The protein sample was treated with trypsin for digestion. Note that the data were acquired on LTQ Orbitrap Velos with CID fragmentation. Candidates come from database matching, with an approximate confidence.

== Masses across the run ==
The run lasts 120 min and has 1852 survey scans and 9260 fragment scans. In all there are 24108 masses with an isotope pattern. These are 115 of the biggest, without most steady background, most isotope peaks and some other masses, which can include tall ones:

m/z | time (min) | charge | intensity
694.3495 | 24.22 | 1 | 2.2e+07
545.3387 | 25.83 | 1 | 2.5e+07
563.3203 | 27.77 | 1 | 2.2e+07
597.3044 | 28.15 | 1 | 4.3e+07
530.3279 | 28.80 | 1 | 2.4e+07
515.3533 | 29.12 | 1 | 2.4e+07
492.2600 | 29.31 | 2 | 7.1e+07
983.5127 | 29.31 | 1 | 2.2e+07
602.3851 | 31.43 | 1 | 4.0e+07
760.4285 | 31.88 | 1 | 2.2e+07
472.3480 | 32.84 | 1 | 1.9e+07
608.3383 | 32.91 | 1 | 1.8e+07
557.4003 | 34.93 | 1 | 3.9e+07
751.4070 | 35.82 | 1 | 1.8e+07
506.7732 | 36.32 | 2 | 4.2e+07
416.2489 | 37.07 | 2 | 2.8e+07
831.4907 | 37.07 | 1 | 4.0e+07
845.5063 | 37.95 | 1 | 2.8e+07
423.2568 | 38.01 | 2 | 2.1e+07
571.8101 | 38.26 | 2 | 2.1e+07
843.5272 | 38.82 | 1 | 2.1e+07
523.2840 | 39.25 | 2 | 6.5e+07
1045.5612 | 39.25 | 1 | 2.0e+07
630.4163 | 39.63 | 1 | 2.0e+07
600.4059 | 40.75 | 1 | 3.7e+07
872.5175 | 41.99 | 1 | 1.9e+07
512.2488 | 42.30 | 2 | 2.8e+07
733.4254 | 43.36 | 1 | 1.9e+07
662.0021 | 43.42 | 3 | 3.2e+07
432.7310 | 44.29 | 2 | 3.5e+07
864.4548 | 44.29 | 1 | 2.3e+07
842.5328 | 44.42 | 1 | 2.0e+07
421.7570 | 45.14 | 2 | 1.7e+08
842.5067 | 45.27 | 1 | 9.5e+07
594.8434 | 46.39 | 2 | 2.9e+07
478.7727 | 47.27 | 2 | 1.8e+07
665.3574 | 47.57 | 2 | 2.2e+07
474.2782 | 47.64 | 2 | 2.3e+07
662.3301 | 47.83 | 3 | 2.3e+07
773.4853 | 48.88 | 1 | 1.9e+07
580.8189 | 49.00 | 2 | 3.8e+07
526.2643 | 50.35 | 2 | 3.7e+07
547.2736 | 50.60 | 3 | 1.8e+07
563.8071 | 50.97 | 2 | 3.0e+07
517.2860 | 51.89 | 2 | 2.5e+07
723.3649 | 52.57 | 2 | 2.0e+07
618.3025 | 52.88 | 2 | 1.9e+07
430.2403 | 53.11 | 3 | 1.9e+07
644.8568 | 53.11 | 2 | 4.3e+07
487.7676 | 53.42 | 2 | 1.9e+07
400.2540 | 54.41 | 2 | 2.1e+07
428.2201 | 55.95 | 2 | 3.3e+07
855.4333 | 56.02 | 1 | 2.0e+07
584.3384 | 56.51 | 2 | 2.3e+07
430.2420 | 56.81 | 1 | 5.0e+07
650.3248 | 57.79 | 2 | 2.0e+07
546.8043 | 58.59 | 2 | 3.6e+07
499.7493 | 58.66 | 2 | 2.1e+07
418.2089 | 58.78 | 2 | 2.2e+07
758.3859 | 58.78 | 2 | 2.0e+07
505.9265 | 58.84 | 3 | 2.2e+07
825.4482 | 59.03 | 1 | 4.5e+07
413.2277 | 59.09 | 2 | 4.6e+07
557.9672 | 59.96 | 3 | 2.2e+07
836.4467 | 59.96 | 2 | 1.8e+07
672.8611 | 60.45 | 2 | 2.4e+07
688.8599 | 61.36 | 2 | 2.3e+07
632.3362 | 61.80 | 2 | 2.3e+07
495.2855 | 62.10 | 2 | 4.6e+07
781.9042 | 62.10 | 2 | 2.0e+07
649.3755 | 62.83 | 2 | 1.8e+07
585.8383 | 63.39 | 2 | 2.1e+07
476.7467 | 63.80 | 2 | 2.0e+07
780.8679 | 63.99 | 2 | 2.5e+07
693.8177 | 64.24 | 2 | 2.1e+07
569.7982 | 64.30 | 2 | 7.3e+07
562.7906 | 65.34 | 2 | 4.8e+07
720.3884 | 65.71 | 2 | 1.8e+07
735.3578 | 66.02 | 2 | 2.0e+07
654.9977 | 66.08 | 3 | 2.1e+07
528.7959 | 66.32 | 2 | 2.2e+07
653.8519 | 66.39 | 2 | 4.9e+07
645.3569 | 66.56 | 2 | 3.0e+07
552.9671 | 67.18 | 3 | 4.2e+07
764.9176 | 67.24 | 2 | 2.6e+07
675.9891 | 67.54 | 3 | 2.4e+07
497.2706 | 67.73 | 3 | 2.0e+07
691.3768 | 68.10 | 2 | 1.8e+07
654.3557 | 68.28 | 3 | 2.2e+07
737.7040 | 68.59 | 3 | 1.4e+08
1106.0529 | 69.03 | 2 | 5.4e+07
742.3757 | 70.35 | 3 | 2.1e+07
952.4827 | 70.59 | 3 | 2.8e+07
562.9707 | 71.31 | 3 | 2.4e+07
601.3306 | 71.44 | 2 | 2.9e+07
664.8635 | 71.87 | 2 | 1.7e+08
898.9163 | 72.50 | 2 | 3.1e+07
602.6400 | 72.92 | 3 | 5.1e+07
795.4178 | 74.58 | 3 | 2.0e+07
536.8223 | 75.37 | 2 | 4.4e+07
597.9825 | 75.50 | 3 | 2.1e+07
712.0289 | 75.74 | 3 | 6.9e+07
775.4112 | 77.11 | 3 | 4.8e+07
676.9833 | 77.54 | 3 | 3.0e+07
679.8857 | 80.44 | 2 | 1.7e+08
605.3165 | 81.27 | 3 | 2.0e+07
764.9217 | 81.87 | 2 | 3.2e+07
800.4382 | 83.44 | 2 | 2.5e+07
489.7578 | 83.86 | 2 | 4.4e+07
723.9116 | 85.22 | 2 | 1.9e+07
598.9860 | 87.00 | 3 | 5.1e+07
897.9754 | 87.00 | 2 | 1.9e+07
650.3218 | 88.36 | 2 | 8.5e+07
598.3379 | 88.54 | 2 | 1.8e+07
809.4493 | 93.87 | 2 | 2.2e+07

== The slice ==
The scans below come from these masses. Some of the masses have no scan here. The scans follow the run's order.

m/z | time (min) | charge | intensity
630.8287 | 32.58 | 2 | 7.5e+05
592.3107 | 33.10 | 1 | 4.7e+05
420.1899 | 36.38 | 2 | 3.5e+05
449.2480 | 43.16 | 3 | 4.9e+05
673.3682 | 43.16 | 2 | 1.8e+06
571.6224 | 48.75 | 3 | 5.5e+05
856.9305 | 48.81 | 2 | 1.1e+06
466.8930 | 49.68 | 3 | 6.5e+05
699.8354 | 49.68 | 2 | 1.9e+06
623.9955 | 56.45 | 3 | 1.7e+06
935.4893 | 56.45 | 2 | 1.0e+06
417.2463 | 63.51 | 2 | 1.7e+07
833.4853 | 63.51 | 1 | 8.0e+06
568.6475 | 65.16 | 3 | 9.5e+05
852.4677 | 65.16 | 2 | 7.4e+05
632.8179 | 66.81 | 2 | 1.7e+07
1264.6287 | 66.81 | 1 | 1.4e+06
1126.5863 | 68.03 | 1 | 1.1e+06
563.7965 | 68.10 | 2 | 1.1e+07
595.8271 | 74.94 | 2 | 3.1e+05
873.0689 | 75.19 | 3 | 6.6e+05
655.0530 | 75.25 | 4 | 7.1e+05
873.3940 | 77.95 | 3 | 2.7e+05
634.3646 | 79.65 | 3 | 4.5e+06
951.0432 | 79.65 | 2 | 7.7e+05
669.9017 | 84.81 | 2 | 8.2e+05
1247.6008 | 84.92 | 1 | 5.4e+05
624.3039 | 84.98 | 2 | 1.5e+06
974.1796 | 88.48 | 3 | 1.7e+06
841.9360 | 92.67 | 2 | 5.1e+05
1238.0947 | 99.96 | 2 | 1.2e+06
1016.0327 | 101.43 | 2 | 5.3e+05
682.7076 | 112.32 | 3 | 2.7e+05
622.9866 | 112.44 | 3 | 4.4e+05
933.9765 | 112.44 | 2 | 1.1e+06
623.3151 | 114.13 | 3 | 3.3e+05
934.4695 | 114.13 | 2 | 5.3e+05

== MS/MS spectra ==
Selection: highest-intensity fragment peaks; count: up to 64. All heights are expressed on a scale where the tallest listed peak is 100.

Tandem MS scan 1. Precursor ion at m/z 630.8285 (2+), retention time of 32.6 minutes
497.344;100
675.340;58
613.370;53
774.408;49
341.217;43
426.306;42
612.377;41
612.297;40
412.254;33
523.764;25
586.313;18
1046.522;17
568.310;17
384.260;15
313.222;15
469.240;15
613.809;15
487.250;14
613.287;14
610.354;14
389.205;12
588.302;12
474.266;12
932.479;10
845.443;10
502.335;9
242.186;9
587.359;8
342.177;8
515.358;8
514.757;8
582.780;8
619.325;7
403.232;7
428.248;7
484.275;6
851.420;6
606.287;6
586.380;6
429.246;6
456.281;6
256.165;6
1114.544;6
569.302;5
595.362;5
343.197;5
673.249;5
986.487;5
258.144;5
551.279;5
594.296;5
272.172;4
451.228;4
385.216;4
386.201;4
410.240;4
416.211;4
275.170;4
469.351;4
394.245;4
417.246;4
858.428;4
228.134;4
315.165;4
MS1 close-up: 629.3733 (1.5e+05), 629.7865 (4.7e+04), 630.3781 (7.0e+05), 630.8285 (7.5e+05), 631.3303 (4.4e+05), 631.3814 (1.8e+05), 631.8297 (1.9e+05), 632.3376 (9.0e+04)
Ions assigned:
675.340 → y6
774.408 → y7
523.764 → y10 2+
586.313 → b6
1046.522 → y10
568.310 → b6-H2O
469.240 → b5-H2O
487.250 → b5
588.302 → y5
474.266 → y4
932.479 → y9
845.443 → y8
514.757 → y10-H2O 2+
403.232 → y3
1114.544 → b11
986.487 → b10
258.144 → y2-NH3
385.216 → y3-H2O
386.201 → y3-NH3
416.211 → b4
275.170 → y2
858.428 → b9
315.165 → internal-LNS
Peptide: TLNSAVSNAQQK, very high

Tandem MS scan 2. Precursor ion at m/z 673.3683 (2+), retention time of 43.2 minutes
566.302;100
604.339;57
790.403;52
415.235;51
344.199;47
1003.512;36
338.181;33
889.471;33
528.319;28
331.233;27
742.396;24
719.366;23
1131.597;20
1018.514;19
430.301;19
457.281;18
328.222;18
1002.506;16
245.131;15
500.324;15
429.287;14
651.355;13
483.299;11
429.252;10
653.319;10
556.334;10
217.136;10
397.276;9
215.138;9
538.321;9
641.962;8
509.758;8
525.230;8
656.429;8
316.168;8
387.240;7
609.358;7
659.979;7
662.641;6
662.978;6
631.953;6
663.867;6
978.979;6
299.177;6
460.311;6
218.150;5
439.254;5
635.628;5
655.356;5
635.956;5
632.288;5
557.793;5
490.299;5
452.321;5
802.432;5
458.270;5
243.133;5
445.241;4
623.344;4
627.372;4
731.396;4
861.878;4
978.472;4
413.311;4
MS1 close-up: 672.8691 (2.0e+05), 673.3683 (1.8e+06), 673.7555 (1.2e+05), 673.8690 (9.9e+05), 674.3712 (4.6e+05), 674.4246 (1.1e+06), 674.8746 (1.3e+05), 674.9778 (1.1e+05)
Ions assigned:
566.302 → y11 2+
604.339 → y6
790.403 → y8
889.471 → y9
742.396 → b7
719.366 → y7
1131.597 → y11
1018.514 → y10
328.222 → b3
556.334 → b5
215.138 → b2
538.321 → b5-H2O
509.758 → y10 2+
609.358 → b6-H2O
439.254 → b4-H2O
557.793 → y11-NH3 2+
490.299 → y5
243.133 → internal-LQ(deam)
445.241 → y9 2+
627.372 → b6
Peptide: TILQ(deam)VADNSGAKK, very high

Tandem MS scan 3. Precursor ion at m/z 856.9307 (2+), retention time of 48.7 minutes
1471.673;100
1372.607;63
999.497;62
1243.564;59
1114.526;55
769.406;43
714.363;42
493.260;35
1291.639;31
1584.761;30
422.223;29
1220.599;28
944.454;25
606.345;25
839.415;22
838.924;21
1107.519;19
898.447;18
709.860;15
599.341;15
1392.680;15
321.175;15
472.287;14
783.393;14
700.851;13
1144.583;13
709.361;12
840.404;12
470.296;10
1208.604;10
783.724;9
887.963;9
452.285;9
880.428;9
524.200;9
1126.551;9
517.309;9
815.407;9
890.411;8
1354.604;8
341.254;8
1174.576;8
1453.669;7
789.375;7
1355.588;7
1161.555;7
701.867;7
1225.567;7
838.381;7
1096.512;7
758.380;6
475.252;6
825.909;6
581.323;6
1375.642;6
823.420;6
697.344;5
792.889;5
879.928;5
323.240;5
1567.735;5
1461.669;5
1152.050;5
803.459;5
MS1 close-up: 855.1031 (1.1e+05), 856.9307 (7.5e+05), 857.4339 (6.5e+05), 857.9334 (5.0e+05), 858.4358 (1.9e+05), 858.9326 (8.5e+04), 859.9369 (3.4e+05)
Ions assigned:
1471.673 → y13
1372.607 → y12
999.497 → y9
1243.564 → y11
1114.526 → y10
769.406 → y7
714.363 → b6
493.260 → y5
1291.639 → b11
1584.761 → y14
422.223 → y4
1220.599 → b10
944.454 → b8
606.345 → y6
1107.519 → b9
898.447 → y8
599.341 → b5
1392.680 → b12
321.175 → y3
470.296 → b4
452.285 → b4-H2O
815.407 → b7
1354.604 → y12-H2O
341.254 → b3
1453.669 → y13-H2O
1355.588 → y12-NH3
1096.512 → y10-H2O
475.252 → y5-H2O
581.323 → b5-H2O
697.344 → b6-NH3
792.889 → y14 2+
323.240 → b3-H2O
1567.735 → y14-NH3
Peptide: KIVEEDTEYLATSSK, very high

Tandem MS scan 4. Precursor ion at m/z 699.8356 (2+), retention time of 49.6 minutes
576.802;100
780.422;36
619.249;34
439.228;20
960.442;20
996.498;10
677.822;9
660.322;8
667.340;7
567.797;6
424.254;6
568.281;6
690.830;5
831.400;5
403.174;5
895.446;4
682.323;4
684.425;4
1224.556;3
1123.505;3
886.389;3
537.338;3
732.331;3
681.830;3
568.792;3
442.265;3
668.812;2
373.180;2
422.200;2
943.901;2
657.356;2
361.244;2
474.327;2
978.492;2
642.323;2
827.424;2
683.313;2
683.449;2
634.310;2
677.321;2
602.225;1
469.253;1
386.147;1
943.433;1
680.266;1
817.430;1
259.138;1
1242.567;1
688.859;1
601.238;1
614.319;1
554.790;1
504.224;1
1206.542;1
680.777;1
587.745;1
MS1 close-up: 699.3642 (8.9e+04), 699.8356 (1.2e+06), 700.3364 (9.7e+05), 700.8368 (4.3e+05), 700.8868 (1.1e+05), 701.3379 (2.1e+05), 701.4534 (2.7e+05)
Ions assigned:
576.802 → y9 2+
780.422 → y6
619.249 → b5
439.228 → y3
960.442 → b8
996.498 → y8
667.340 → y5
567.797 → y9-H2O 2+
690.830 → precursor-H2O 2+
831.400 → b7
403.174 → b3
895.446 → y7
1224.556 → b10
1123.505 → b9
732.331 → b6
373.180 → internal-N(deam)RT
422.200 → y3-NH3
978.492 → y8-H2O
634.310 → y10 2+
602.225 → b5-NH3
386.147 → b3-NH3
259.138 → y2-NH3
601.238 → b5-H2O
504.224 → b4
1206.542 → b10-H2O
Peptide: MN(deam)RTDIVEYTR, very high

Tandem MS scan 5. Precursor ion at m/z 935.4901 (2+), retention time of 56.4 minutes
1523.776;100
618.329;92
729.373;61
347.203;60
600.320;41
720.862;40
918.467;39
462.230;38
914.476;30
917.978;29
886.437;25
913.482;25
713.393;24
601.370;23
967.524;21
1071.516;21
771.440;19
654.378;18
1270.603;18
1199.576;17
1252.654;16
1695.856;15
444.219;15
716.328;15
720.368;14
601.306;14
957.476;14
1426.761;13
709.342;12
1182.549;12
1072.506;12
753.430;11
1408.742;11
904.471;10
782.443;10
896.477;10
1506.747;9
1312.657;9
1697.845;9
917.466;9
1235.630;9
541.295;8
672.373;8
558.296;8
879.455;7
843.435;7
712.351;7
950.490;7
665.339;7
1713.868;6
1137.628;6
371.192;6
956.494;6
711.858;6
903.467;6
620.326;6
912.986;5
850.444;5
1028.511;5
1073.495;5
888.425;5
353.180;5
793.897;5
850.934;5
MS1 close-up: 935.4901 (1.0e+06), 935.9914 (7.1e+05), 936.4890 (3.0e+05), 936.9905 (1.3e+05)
Ions assigned:
1523.776 → b14
618.329 → y5
729.373 → y13 2+
347.203 → y3
600.320 → y5-H2O
720.862 → y13-NH3 2+
462.230 → y4
886.437 → y8-NH3
967.524 → b9
1071.516 → y10-NH3
654.378 → b6
1199.576 → y11-NH3
1252.654 → b12
1695.856 → b16
444.219 → y4-H2O
716.328 → y6-NH3
720.368 → y13-H2O 2+
601.306 → y5-NH3
957.476 → y9-NH3
1408.742 → b13
782.443 → b7
896.477 → b8
1506.747 → b14-NH3
1312.657 → y12-NH3
1235.630 → b12-NH3
541.295 → b5
879.455 → b8-NH3
950.490 → b9-NH3
665.339 → y12 2+
1137.628 → b11
371.192 → internal-IEQ
956.494 → y9-H2O
903.467 → y8
850.444 → y15 2+
353.180 → internal-IEQ-H2O
793.897 → y14 2+
Peptide: AVIEQLQNAGIDRDTAR, very high

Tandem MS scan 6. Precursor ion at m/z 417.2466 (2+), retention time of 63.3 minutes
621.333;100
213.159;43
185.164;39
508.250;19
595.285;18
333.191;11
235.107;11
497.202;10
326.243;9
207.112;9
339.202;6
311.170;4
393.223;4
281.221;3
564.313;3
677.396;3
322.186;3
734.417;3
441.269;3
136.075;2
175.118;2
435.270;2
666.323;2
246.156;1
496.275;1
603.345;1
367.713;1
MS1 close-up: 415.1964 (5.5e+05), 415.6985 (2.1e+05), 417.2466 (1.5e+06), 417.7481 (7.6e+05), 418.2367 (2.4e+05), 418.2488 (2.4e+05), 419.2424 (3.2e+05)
Ions assigned:
621.333 → y5
213.159 → b2
185.164 → a2
508.250 → y4
326.243 → b3
311.170 → y5 2+
393.223 → y3
734.417 → y6
441.269 → b4
175.118 → y1
246.156 → y2
367.713 → y6 2+
Peptide: VLIDFAR, very high

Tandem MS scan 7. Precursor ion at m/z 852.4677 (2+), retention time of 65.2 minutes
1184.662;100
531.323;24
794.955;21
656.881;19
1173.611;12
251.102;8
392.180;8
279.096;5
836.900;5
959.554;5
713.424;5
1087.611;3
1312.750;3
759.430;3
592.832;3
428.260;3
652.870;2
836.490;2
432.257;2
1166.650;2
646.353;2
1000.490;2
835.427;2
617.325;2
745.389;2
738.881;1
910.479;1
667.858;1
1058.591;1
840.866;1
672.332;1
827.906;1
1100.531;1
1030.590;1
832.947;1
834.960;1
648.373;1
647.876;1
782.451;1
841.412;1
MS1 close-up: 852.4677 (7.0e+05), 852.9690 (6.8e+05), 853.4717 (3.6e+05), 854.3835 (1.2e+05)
Ions assigned:
1184.662 → y12
531.323 → y5
794.955 → y15 2+
656.881 → y13 2+
1173.611 → b11
251.102 → a2
392.180 → b3
279.096 → b2
959.554 → y9
713.424 → y14 2+
1087.611 → y11
1312.750 → y13
759.430 → y7
592.832 → y12 2+
432.257 → y4
1166.650 → y12-H2O
646.353 → y6
617.325 → b5
745.389 → b7
1058.591 → b10
1030.590 → y10
648.373 → y13-NH3 2+
647.876 → y13-H2O 2+
Peptide: DYIKPGATVIDVGISR, very high

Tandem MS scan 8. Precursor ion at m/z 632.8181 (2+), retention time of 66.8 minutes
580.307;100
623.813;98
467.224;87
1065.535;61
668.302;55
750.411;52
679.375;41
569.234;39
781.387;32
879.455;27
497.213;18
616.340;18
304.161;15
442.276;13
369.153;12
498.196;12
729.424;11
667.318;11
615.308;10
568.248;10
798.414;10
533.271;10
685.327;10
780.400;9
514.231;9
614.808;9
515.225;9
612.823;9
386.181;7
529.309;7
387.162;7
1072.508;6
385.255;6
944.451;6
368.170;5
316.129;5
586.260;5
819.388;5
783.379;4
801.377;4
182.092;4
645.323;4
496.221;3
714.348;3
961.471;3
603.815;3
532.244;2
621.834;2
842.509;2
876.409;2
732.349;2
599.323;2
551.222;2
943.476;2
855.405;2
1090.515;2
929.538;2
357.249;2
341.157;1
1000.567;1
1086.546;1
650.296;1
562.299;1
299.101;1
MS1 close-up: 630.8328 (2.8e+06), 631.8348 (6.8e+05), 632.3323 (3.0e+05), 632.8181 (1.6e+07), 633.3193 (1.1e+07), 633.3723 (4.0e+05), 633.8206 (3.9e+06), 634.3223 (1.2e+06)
Ions assigned:
580.307 → y4
623.813 → precursor-H2O 2+
467.224 → y3
1065.535 → y8
668.302 → b6-NH3
750.411 → y6
679.375 → y5
569.234 → b5-NH3
781.387 → b7-NH3
879.455 → y7
497.213 → b4-H2O
304.161 → y2
369.153 → b3-NH3
498.196 → b4-NH3
667.318 → b6-H2O
568.248 → b5-H2O
798.414 → b7
533.271 → y8 2+
685.327 → b6
780.400 → b7-H2O
515.225 → b4
386.181 → b3
387.162 → internal-AWE
1072.508 → b9-H2O
944.451 → b8-NH3
368.170 → b3-H2O
316.129 → internal-WE
586.260 → b5
182.092 → b2-H2O
961.471 → b8
1090.515 → b9
562.299 → y4-H2O
Peptide: QAWEAVIYER, very high

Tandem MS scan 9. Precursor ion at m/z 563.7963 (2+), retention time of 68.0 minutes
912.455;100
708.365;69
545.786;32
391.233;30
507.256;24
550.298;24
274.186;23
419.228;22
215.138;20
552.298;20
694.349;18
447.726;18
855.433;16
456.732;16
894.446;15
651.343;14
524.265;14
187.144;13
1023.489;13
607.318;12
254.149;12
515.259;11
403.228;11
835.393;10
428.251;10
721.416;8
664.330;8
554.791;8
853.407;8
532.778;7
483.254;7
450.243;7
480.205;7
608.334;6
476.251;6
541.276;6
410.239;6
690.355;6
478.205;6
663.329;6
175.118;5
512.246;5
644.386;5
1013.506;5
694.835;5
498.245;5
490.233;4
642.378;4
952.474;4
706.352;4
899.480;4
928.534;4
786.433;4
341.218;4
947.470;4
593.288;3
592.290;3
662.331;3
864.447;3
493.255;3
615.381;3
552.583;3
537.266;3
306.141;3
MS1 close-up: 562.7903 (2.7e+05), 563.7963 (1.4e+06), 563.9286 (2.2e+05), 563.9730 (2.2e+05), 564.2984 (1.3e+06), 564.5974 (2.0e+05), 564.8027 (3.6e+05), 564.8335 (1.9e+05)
Ions assigned:
912.455 → y8
708.365 → y6
391.233 → a4
507.256 → y9 2+
550.298 → y4
274.186 → y2
419.228 → b4
215.138 → b2
447.726 → y8-H2O 2+
855.433 → y7
456.732 → y8 2+
894.446 → y8-H2O
651.343 → y5
187.144 → a2
254.149 → b3-H2O
403.228 → y3
835.393 → b8-H2O
554.791 → precursor-H2O 2+
853.407 → b8
476.251 → b5
690.355 → y6-H2O
175.118 → y1
1013.506 → y9
498.245 → y9-H2O 2+
952.474 → b9
706.352 → b7-H2O
Peptide: LTGFGTFEVR, very high

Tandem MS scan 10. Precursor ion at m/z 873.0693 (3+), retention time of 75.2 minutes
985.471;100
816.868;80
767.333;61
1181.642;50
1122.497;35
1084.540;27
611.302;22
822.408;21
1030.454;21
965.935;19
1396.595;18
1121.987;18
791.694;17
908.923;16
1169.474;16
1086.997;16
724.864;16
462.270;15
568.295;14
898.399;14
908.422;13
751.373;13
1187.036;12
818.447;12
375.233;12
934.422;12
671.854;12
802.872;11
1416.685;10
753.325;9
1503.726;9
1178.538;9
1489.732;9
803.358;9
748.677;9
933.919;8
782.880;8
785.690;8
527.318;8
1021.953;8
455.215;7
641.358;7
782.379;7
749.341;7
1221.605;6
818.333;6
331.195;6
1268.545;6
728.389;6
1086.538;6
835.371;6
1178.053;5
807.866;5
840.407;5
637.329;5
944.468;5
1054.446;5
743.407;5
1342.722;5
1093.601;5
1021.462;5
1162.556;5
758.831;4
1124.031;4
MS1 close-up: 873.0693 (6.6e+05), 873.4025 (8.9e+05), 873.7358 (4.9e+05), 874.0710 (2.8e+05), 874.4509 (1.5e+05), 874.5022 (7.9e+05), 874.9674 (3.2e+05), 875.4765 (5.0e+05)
Ions assigned:
985.471 → y8
816.868 → b14 2+
767.333 → b13 2+
1122.497 → b19 2+ iso1
1084.540 → y9
611.302 → y10 2+
822.408 → y7
1030.454 → y17 2+
965.935 → y16 2+
1396.595 → b12
1121.987 → b19 2+
791.694 → y20 3+
908.923 → y15 2+ iso1
1169.474 → b10
1086.997 → y18 2+
724.864 → y12 2+
898.399 → b15 2+
908.422 → y15 2+
751.373 → y6
1187.036 → y20 2+
375.233 → y3
934.422 → b16 2+ iso1
1178.538 → b20 2+
748.677 → y19 3+
933.919 → b16 2+
782.880 → y13 2+ iso1
782.379 → y13 2+
1221.605 → y10
1268.545 → b11
835.371 → y21 3+
807.866 → b14-H2O 2+
637.329 → y5
1054.446 → b9
Peptide: LMEALEDHDDVQHVYANFDISR, very high

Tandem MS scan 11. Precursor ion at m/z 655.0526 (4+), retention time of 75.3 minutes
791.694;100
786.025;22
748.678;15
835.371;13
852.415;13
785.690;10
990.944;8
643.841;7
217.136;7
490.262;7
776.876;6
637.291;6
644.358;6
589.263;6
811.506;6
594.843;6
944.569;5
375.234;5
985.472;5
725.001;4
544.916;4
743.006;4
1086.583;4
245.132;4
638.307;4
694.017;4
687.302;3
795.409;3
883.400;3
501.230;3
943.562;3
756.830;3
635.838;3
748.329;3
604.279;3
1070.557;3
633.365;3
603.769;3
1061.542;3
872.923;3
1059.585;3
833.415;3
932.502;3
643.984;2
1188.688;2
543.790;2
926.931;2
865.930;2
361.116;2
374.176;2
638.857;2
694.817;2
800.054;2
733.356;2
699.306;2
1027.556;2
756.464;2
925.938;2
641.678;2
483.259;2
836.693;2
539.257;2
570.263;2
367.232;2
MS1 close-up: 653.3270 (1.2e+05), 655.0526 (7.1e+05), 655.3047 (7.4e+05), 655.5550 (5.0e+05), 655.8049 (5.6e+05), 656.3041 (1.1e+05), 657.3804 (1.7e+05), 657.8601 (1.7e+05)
The same neutral mass as scan 10, at another charge and at about the same time. Shared peaks include that scan's y3, y8, y19 3+, y20 3+ and y21 3+.
Ions assigned:
791.694 → y20 3+
786.025 → b20 3+
748.678 → y19 3+
835.371 → y21 3+
990.944 → b17 2+
217.136 → a2
490.262 → y4
375.234 → y3
985.472 → y8
725.001 → y18 3+
544.916 → b14 3+
245.132 → b2
687.302 → y17 3+
748.329 → b19 3+
374.176 → b3
733.356 → y6-H2O
Peptide: LMEALEDHDDVQHVYANFDISR, high

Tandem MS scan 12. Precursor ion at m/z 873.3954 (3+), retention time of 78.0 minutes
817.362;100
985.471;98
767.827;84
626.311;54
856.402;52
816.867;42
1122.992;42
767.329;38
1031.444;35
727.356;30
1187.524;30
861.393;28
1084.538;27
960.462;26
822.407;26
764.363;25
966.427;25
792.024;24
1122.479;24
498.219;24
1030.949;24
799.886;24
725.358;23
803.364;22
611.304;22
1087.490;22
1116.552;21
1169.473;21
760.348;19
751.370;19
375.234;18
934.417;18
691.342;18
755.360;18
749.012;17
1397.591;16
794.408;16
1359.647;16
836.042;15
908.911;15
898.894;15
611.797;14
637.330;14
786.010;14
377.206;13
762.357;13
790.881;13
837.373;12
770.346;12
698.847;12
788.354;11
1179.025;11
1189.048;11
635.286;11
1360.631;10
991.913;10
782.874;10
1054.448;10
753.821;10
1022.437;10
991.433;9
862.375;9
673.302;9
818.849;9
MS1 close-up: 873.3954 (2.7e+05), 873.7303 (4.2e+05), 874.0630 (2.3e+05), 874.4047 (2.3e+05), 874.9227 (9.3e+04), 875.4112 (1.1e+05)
Compared with scan 10, this peptide measures about 0.98 Da heavier. Shared peaks include that scan's b10, y3, y5, y6, y7, y8, y9 and y10 2+. Moved by the same mass, divided by the ion's charge: that scan's b12 to 1397.591, b13 2+ to 767.827, b14 2+ to 817.362, b15 2+ to 898.894, b16 2+ to 934.417.
Ions assigned:
817.362 → b14 2+
985.471 → y8
767.827 → b13 2+
1031.444 → y17 2+ iso1
1187.524 → y20 2+
1084.538 → y9
822.407 → y7
966.427 → y16 2+
792.024 → y20 3+
1122.479 → b19 2+
1030.949 → y17 2+
725.358 → y12 2+
611.304 → y10 2+
1087.490 → y18 2+
1169.473 → b10
751.370 → y6
375.234 → y3
934.417 → b16 2+
749.012 → y19 3+
1397.591 → b12
908.911 → y15 2+
898.894 → b15 2+
637.330 → y5
1179.025 → b20 2+
782.874 → y13 2+
1054.448 → b9
1022.437 → y17-NH3 2+
991.433 → b17 2+
Peptide: LMEALEDHDDVQ(deam)HVYANFDISR, very high

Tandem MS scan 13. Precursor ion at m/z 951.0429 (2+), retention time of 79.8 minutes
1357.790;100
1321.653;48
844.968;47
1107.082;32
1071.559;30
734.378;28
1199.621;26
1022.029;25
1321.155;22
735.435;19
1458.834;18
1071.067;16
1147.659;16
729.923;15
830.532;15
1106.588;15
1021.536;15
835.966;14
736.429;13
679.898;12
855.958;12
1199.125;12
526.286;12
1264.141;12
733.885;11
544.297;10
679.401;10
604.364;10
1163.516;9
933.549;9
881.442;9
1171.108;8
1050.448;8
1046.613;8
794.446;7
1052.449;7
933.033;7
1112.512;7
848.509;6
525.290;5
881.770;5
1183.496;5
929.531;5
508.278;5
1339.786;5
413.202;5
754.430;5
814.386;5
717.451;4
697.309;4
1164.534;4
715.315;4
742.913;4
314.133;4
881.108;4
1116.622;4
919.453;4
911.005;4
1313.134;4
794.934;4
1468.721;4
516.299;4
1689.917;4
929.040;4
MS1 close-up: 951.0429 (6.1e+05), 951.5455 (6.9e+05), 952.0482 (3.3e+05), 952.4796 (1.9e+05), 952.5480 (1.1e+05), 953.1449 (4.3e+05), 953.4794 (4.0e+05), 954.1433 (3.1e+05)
Ions assigned:
1357.790 → y12
844.968 → y15 2+
1071.559 → b10
1458.834 → y13
1147.659 → y10
729.923 → y13 2+
830.532 → y7
835.966 → y15-H2O 2+
736.429 → b7-H2O
679.898 → y12 2+ iso1
526.286 → b5-H2O
544.297 → b5
679.401 → y12 2+
604.364 → y5
1046.613 → y9
794.446 → y14 2+
1339.786 → y12-H2O
754.430 → b7
717.451 → y6
516.299 → a5
Peptide: IVTETPITTDLLSEIKK, very high

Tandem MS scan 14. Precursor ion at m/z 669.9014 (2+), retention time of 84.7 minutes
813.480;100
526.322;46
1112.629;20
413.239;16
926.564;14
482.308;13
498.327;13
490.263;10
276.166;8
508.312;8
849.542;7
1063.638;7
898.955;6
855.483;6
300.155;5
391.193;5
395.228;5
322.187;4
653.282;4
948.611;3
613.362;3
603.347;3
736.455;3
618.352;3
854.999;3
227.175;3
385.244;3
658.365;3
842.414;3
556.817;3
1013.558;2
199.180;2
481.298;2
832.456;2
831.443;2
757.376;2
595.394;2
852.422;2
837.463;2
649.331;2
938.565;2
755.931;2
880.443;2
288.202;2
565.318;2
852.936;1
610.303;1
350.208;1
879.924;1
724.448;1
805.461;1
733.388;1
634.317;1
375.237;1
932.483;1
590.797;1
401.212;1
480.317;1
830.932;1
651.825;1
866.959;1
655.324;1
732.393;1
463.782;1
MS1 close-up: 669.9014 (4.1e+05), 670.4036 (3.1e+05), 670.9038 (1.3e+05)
Ions assigned:
813.480 → y7
526.322 → b5
1112.629 → y10
413.239 → b4
926.564 → y8
498.327 → a5
490.263 → y4
276.166 → y2
508.312 → b5-H2O
849.542 → b8
1063.638 → b10
300.155 → internal-LGQ(deam)
391.193 → y3
395.228 → b4-H2O
948.611 → b9
613.362 → y11 2+
603.347 → y5
736.455 → b7
227.175 → b2
385.244 → a4
556.817 → y10 2+
199.180 → a2
350.208 → y6-NH3 2+
463.782 → y8 2+
Peptide: LLGQ(deam)IPLIVDTR, high

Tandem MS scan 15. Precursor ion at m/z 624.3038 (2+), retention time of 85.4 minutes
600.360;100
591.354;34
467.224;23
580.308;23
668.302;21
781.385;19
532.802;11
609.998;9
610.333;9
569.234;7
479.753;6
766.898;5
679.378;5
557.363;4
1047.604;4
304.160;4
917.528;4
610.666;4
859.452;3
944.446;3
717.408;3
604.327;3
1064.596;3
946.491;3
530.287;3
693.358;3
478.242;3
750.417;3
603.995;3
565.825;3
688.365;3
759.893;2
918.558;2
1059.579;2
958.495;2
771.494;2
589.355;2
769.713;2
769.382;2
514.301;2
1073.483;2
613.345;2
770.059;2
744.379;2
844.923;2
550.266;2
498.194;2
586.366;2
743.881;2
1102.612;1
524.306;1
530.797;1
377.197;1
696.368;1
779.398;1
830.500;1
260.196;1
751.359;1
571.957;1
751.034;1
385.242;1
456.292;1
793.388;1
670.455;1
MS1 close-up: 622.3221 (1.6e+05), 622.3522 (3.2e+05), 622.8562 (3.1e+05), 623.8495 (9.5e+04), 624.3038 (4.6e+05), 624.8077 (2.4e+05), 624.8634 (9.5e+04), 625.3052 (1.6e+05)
Against scan 8, the neutral mass is about 17.03 Da lighter. Shared peaks include scan 8's y2, y3, y4, y5 and y6. Moved by the same mass: that scan's b4 to 498.194, b5 to 569.234, b6 to 668.302, b7 to 781.385, b8 to 944.446.
Ions assigned:
467.224 → y3
580.308 → y4
668.302 → b6
781.385 → b7
569.234 → b5
679.378 → y5
304.160 → y2
944.446 → b8
750.417 → y6
1073.483 → b9
498.194 → b4
Peptide: (pyro)-QAWEAVIYER, very high

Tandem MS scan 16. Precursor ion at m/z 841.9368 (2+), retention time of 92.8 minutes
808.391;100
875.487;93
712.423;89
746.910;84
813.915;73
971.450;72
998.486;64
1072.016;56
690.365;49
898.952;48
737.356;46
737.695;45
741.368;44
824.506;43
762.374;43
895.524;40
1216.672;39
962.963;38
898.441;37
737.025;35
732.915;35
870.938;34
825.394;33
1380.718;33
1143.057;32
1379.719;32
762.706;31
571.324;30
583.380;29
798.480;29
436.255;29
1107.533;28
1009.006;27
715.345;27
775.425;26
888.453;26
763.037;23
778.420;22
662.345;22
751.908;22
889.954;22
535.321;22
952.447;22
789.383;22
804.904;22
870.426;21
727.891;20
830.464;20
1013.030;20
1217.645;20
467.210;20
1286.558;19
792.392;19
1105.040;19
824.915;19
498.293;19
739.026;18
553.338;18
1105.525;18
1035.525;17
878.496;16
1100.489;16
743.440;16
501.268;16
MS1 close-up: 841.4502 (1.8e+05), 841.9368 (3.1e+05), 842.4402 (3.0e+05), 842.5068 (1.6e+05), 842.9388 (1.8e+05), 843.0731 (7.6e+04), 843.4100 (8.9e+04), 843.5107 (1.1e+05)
Ions assigned:
808.391 → y7
875.487 → b7
712.423 → b6
746.910 → b12 2+
971.450 → y8
690.365 → b11 2+
1216.672 → b10
1380.718 → b11 iso1
1379.719 → b11
583.380 → b5
775.425 → b13 2+
467.210 → y4
1100.489 → y9
Peptide: LKEVLEYPLMYIGD, very high

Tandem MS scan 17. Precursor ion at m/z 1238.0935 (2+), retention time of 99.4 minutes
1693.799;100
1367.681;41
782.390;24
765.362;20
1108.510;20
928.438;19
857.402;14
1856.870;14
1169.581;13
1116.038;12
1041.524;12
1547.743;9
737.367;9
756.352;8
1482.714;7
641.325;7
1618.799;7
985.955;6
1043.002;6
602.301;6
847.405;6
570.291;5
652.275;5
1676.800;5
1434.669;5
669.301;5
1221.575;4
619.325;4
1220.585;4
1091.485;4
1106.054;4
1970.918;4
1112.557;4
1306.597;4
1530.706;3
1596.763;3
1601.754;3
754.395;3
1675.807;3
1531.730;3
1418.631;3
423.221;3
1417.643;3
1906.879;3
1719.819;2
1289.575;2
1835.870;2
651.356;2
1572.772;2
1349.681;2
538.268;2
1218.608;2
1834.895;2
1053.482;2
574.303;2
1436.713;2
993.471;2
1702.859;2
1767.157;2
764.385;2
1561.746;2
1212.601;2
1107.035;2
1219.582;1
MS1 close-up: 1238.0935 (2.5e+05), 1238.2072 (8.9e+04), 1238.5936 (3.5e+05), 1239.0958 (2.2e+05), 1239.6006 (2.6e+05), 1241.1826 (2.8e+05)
Ions assigned:
1693.799 → y16
1367.681 → y13
782.390 → b6
765.362 → b6-NH3
1108.510 → b9
928.438 → y8
857.402 → y7
1856.870 → y17
1169.581 → y11
1116.038 → y20 2+
1041.524 → y9
1547.743 → b14
756.352 → y6
1482.714 → y14
641.325 → y5
1618.799 → b15
985.955 → y18 2+
602.301 → b5-NH3
847.405 → y16 2+
570.291 → y4
1676.800 → y16-NH3
1434.669 → b13
619.325 → b5
1091.485 → b9-NH3
1970.918 → y18
1112.557 → y10
1306.597 → b11
1530.706 → b14-NH3
1596.763 → y15
1601.754 → b15-NH3
754.395 → a6
1675.807 → y16-H2O
423.221 → y3
1417.643 → b13-NH3
1719.819 → b16
1289.575 → b11-NH3
1349.681 → y13-H2O
538.268 → internal-FLNY
993.471 → b8
764.385 → b6-H2O
1107.035 → y20-H2O 2+
Peptide: IMFLNYPNN(deam)PTGALATDAFFEK, very high

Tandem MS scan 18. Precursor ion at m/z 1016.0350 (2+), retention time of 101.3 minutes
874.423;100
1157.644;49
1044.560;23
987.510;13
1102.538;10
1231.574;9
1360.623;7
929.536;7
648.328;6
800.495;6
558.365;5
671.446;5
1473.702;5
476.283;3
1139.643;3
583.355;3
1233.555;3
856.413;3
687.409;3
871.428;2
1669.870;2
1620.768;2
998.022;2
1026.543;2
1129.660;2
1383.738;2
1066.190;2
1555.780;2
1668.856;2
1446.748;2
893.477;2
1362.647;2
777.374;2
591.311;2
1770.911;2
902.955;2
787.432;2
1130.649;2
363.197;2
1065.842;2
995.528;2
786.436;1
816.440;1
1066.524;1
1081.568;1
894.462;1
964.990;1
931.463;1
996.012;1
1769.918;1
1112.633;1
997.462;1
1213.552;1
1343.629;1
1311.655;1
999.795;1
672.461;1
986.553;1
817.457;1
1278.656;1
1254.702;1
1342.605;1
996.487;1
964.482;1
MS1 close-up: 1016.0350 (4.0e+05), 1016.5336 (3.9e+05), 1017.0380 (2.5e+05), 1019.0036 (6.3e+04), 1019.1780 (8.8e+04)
Ions assigned:
874.423 → y8
1157.644 → b10
1044.560 → b9
987.510 → y9
1102.538 → y10
1231.574 → y11
1360.623 → y12
929.536 → b8
648.328 → y6
800.495 → b7
558.365 → b5
671.446 → b6
1473.702 → y13
476.283 → y4
1139.643 → b10-H2O
856.413 → y8-H2O
1669.870 → b15 iso1
1620.768 → y14
1026.543 → b9-H2O
1383.738 → b12
1555.780 → b14
1668.856 → b15
777.374 → y7
591.311 → y5
1770.911 → b16 iso1
902.955 → y16 2+
363.197 → y3
1769.918 → b16
1213.552 → y11-H2O
1254.702 → b11
1342.605 → y12-H2O
Peptide: ILLAFLEEDLPEGDLTSR, very high

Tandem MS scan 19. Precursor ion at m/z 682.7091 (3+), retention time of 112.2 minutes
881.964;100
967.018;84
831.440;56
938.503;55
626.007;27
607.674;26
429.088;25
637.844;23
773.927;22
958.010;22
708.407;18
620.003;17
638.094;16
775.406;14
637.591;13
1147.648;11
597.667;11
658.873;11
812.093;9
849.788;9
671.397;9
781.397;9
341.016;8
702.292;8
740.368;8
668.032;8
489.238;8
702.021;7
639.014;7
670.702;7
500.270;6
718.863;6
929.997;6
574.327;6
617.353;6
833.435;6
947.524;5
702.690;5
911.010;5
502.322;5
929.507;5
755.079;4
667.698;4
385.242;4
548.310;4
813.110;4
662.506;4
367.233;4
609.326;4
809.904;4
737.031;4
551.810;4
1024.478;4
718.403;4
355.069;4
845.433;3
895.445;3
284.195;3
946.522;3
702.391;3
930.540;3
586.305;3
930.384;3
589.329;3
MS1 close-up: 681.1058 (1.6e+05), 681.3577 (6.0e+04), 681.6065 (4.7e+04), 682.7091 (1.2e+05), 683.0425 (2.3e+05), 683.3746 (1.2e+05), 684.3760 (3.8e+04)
Ions assigned:
881.964 → y17 2+
967.018 → y19 2+
938.503 → y18 2+
626.007 → y18 3+
773.927 → y15 2+
958.010 → y19-H2O 2+
708.407 → y14 2+
658.873 → y13 2+
500.270 → b5
929.997 → y18-NH3 2+
929.507 → y18-H2O 2+
385.242 → b4
367.233 → b4-H2O
551.810 → y11 2+
718.403 → y7
284.195 → b3
Peptide: IGLTDMVTLGEVVSDAIKGK, very high

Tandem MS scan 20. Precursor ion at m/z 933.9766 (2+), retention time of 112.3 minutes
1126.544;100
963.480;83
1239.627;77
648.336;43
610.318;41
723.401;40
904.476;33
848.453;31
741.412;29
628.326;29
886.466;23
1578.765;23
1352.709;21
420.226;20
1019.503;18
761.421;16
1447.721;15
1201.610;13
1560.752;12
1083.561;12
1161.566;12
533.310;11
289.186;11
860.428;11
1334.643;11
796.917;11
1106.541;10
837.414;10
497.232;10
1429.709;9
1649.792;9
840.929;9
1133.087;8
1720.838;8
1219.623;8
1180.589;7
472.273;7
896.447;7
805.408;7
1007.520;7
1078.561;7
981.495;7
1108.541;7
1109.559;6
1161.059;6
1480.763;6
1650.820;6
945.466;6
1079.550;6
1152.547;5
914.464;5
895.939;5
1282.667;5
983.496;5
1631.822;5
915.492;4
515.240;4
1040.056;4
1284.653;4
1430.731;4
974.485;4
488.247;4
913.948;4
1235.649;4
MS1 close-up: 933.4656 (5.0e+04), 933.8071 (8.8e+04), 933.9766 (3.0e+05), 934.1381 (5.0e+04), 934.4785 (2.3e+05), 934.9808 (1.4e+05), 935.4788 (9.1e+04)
Ions assigned:
1126.544 → y10
963.480 → y9
1239.627 → y11
648.336 → y6
610.318 → b6-H2O
723.401 → b7-H2O
904.476 → b8
848.453 → y8
741.412 → b7
628.326 → b6
886.466 → b8-H2O
1578.765 → b14
1352.709 → y12
420.226 → y4
1019.503 → b9
761.421 → y7
1447.721 → b13
1201.610 → b11-H2O
1560.752 → b14-H2O
533.310 → y5
289.186 → y3
1334.643 → b12
1106.541 → b10
497.232 → b5-H2O
1429.709 → b13-H2O
1649.792 → b15
840.929 → y15 2+
1720.838 → b16
1219.623 → b11
805.408 → y14 2+
1108.541 → y10-H2O
1480.763 → y13
945.466 → y9-H2O
515.240 → b5
Peptide: SVAEQILYDSLDLMAAK, very high

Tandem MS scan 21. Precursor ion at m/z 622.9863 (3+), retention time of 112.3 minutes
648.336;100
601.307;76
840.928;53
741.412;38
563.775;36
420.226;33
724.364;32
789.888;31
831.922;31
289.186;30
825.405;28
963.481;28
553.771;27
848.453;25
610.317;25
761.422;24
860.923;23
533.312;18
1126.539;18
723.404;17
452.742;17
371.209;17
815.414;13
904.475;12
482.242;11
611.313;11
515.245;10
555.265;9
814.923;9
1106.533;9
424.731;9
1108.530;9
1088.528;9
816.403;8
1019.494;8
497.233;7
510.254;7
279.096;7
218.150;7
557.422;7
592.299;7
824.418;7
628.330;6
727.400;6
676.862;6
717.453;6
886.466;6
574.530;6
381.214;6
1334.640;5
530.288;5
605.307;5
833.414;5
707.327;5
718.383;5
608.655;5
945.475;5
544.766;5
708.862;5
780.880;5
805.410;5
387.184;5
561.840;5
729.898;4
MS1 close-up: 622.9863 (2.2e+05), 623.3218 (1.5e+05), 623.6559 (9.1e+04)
Same neutral mass as scan 20, at another charge and at about the same time. The peaks in common include scan 20's y5, y6, y7, y8, y9, y10, y14 2+ and y15 2+.
Ions assigned:
648.336 → y6
840.928 → y15 2+
741.412 → b7
563.775 → y10 2+
420.226 → y4
831.922 → y15-H2O 2+
289.186 → y3
963.481 → y9
848.453 → y8
610.317 → b6-H2O
761.422 → y7
533.312 → y5
1126.539 → y10
723.404 → b7-H2O
904.475 → b8
482.242 → y9 2+
515.245 → b5
555.265 → y10-NH3 2+
1106.533 → b10
424.731 → y8 2+
1108.530 → y10-H2O
1088.528 → b10-H2O
1019.494 → b9
497.233 → b5-H2O
279.096 → internal-YD
218.150 → y2
628.330 → b6
676.862 → y12 2+
886.466 → b8-H2O
381.214 → y7 2+
1334.640 → b12
945.475 → y9-H2O
805.410 → y14 2+
387.184 → b4
Peptide: SVAEQILYDSLDLMAAK, very high

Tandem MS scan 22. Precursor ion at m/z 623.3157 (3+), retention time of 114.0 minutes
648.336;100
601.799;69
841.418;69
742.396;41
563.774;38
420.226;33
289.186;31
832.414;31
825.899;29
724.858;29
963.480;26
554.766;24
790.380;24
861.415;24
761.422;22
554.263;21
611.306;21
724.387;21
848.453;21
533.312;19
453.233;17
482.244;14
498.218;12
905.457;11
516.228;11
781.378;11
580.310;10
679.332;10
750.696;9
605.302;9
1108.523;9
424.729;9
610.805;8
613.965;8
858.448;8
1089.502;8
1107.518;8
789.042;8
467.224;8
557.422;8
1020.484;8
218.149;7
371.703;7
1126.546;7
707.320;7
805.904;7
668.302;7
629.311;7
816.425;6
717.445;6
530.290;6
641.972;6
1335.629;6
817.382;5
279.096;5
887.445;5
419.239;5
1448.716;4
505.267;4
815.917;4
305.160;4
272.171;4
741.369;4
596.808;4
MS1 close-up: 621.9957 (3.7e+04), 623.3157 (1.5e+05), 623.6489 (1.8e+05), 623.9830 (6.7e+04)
Compared with scan 20, the neutral mass is about 0.99 Da heavier. Recurring here: that scan's y3, y4, y5, y6, y7, y8, y9 and y10. Shifted by that mass: scan 20's b5 to 516.228, b6 to 629.311, b7 to 742.396, b8 to 905.457, b9 to 1020.484.
Ions assigned:
648.336 → y6
841.418 → y15 2+
742.396 → b7
563.774 → y10 2+
420.226 → y4
289.186 → y3
832.414 → y15-H2O 2+
963.480 → y9
554.766 → y10-H2O 2+
761.422 → y7
611.306 → b6-H2O
724.387 → b7-H2O
848.453 → y8
533.312 → y5
482.244 → y9 2+
498.218 → b5-H2O
905.457 → b8
516.228 → b5
1108.523 → y10-H2O
424.729 → y8 2+
1089.502 → b10-H2O
1107.518 → b10
1020.484 → b9
218.149 → y2
1126.546 → y10
805.904 → y14 2+
629.311 → b6
1335.629 → b12
279.096 → internal-YD
887.445 → b8-H2O
1448.716 → b13
505.267 → internal-ILYD
Peptide: SVAEQ(deam)ILYDSLDLMAAK, very high

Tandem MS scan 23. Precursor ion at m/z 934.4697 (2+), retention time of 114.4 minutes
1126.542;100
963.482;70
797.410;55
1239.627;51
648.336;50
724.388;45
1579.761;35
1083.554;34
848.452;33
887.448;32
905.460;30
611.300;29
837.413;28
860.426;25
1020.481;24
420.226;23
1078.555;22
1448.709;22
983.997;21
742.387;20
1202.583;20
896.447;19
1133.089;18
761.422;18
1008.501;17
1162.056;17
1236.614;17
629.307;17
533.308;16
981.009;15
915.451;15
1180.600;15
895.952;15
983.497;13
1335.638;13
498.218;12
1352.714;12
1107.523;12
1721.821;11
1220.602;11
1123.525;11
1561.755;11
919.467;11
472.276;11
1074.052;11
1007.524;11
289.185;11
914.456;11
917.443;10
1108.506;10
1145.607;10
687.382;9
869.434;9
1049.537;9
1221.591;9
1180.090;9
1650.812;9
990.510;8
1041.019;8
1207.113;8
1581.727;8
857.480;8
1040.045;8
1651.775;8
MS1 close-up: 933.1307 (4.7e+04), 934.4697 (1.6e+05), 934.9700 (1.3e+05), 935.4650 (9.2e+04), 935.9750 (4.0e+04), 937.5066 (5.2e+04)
Same neutral mass as scan 22, at another charge and at about the same time. Shared peaks include scan 22's y3, y4, y5, y6, y7, y8, y9 and y10.
Ions assigned:
1126.542 → y10
963.482 → y9
1239.627 → y11
648.336 → y6
724.388 → b7-H2O
1579.761 → b14
848.452 → y8
887.448 → b8-H2O
905.460 → b8
611.300 → b6-H2O
1020.481 → b9
420.226 → y4
1448.709 → b13
742.387 → b7
1202.583 → b11-H2O
761.422 → y7
629.307 → b6
533.308 → y5
1335.638 → b12
498.218 → b5-H2O
1352.714 → y12
1107.523 → b10
1721.821 → b16
1220.602 → b11
1561.755 → b14-H2O
289.185 → y3
1650.812 → b15
Peptide: SVAEQ(deam)ILYDSLDLMAAK, high

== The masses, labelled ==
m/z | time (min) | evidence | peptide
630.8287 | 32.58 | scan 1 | TLNSAVSNAQQK
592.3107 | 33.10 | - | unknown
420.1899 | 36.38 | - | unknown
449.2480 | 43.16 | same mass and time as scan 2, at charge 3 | TILQ(deam)VADNSGAKK
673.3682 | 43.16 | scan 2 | TILQ(deam)VADNSGAKK
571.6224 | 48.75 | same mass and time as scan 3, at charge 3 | KIVEEDTEYLATSSK
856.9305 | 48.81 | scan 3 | KIVEEDTEYLATSSK
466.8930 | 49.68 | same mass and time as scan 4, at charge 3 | MN(deam)RTDIVEYTR
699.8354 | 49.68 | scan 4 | MN(deam)RTDIVEYTR
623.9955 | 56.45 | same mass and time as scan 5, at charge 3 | AVIEQLQNAGIDRDTAR
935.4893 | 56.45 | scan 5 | AVIEQLQNAGIDRDTAR
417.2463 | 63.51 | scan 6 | VLIDFAR
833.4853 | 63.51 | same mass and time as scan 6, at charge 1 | VLIDFAR
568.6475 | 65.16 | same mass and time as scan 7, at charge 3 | DYIKPGATVIDVGISR
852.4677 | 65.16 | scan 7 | DYIKPGATVIDVGISR
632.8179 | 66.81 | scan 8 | QAWEAVIYER
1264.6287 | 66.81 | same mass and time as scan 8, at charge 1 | QAWEAVIYER
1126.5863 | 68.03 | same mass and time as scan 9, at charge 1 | LTGFGTFEVR
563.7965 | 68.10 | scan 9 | LTGFGTFEVR
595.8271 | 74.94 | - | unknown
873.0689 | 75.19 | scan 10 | LMEALEDHDDVQHVYANFDISR
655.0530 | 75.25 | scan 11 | LMEALEDHDDVQHVYANFDISR
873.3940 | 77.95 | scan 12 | LMEALEDHDDVQ(deam)HVYANFDISR
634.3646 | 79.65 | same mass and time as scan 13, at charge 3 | IVTETPITTDLLSEIKK
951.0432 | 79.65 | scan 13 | IVTETPITTDLLSEIKK
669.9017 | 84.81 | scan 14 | LLGQ(deam)IPLIVDTR
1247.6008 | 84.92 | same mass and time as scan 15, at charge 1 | (pyro)-QAWEAVIYER
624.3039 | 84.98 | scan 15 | (pyro)-QAWEAVIYER
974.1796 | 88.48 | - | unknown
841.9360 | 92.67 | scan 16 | LKEVLEYPLMYIGD
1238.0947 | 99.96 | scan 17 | IMFLNYPNN(deam)PTGALATDAFFEK
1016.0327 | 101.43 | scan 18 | ILLAFLEEDLPEGDLTSR
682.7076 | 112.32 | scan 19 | IGLTDMVTLGEVVSDAIKGK
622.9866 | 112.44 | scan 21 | SVAEQILYDSLDLMAAK
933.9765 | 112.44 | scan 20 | SVAEQILYDSLDLMAAK
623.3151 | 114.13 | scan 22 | SVAEQ(deam)ILYDSLDLMAAK
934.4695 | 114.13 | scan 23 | SVAEQ(deam)ILYDSLDLMAAK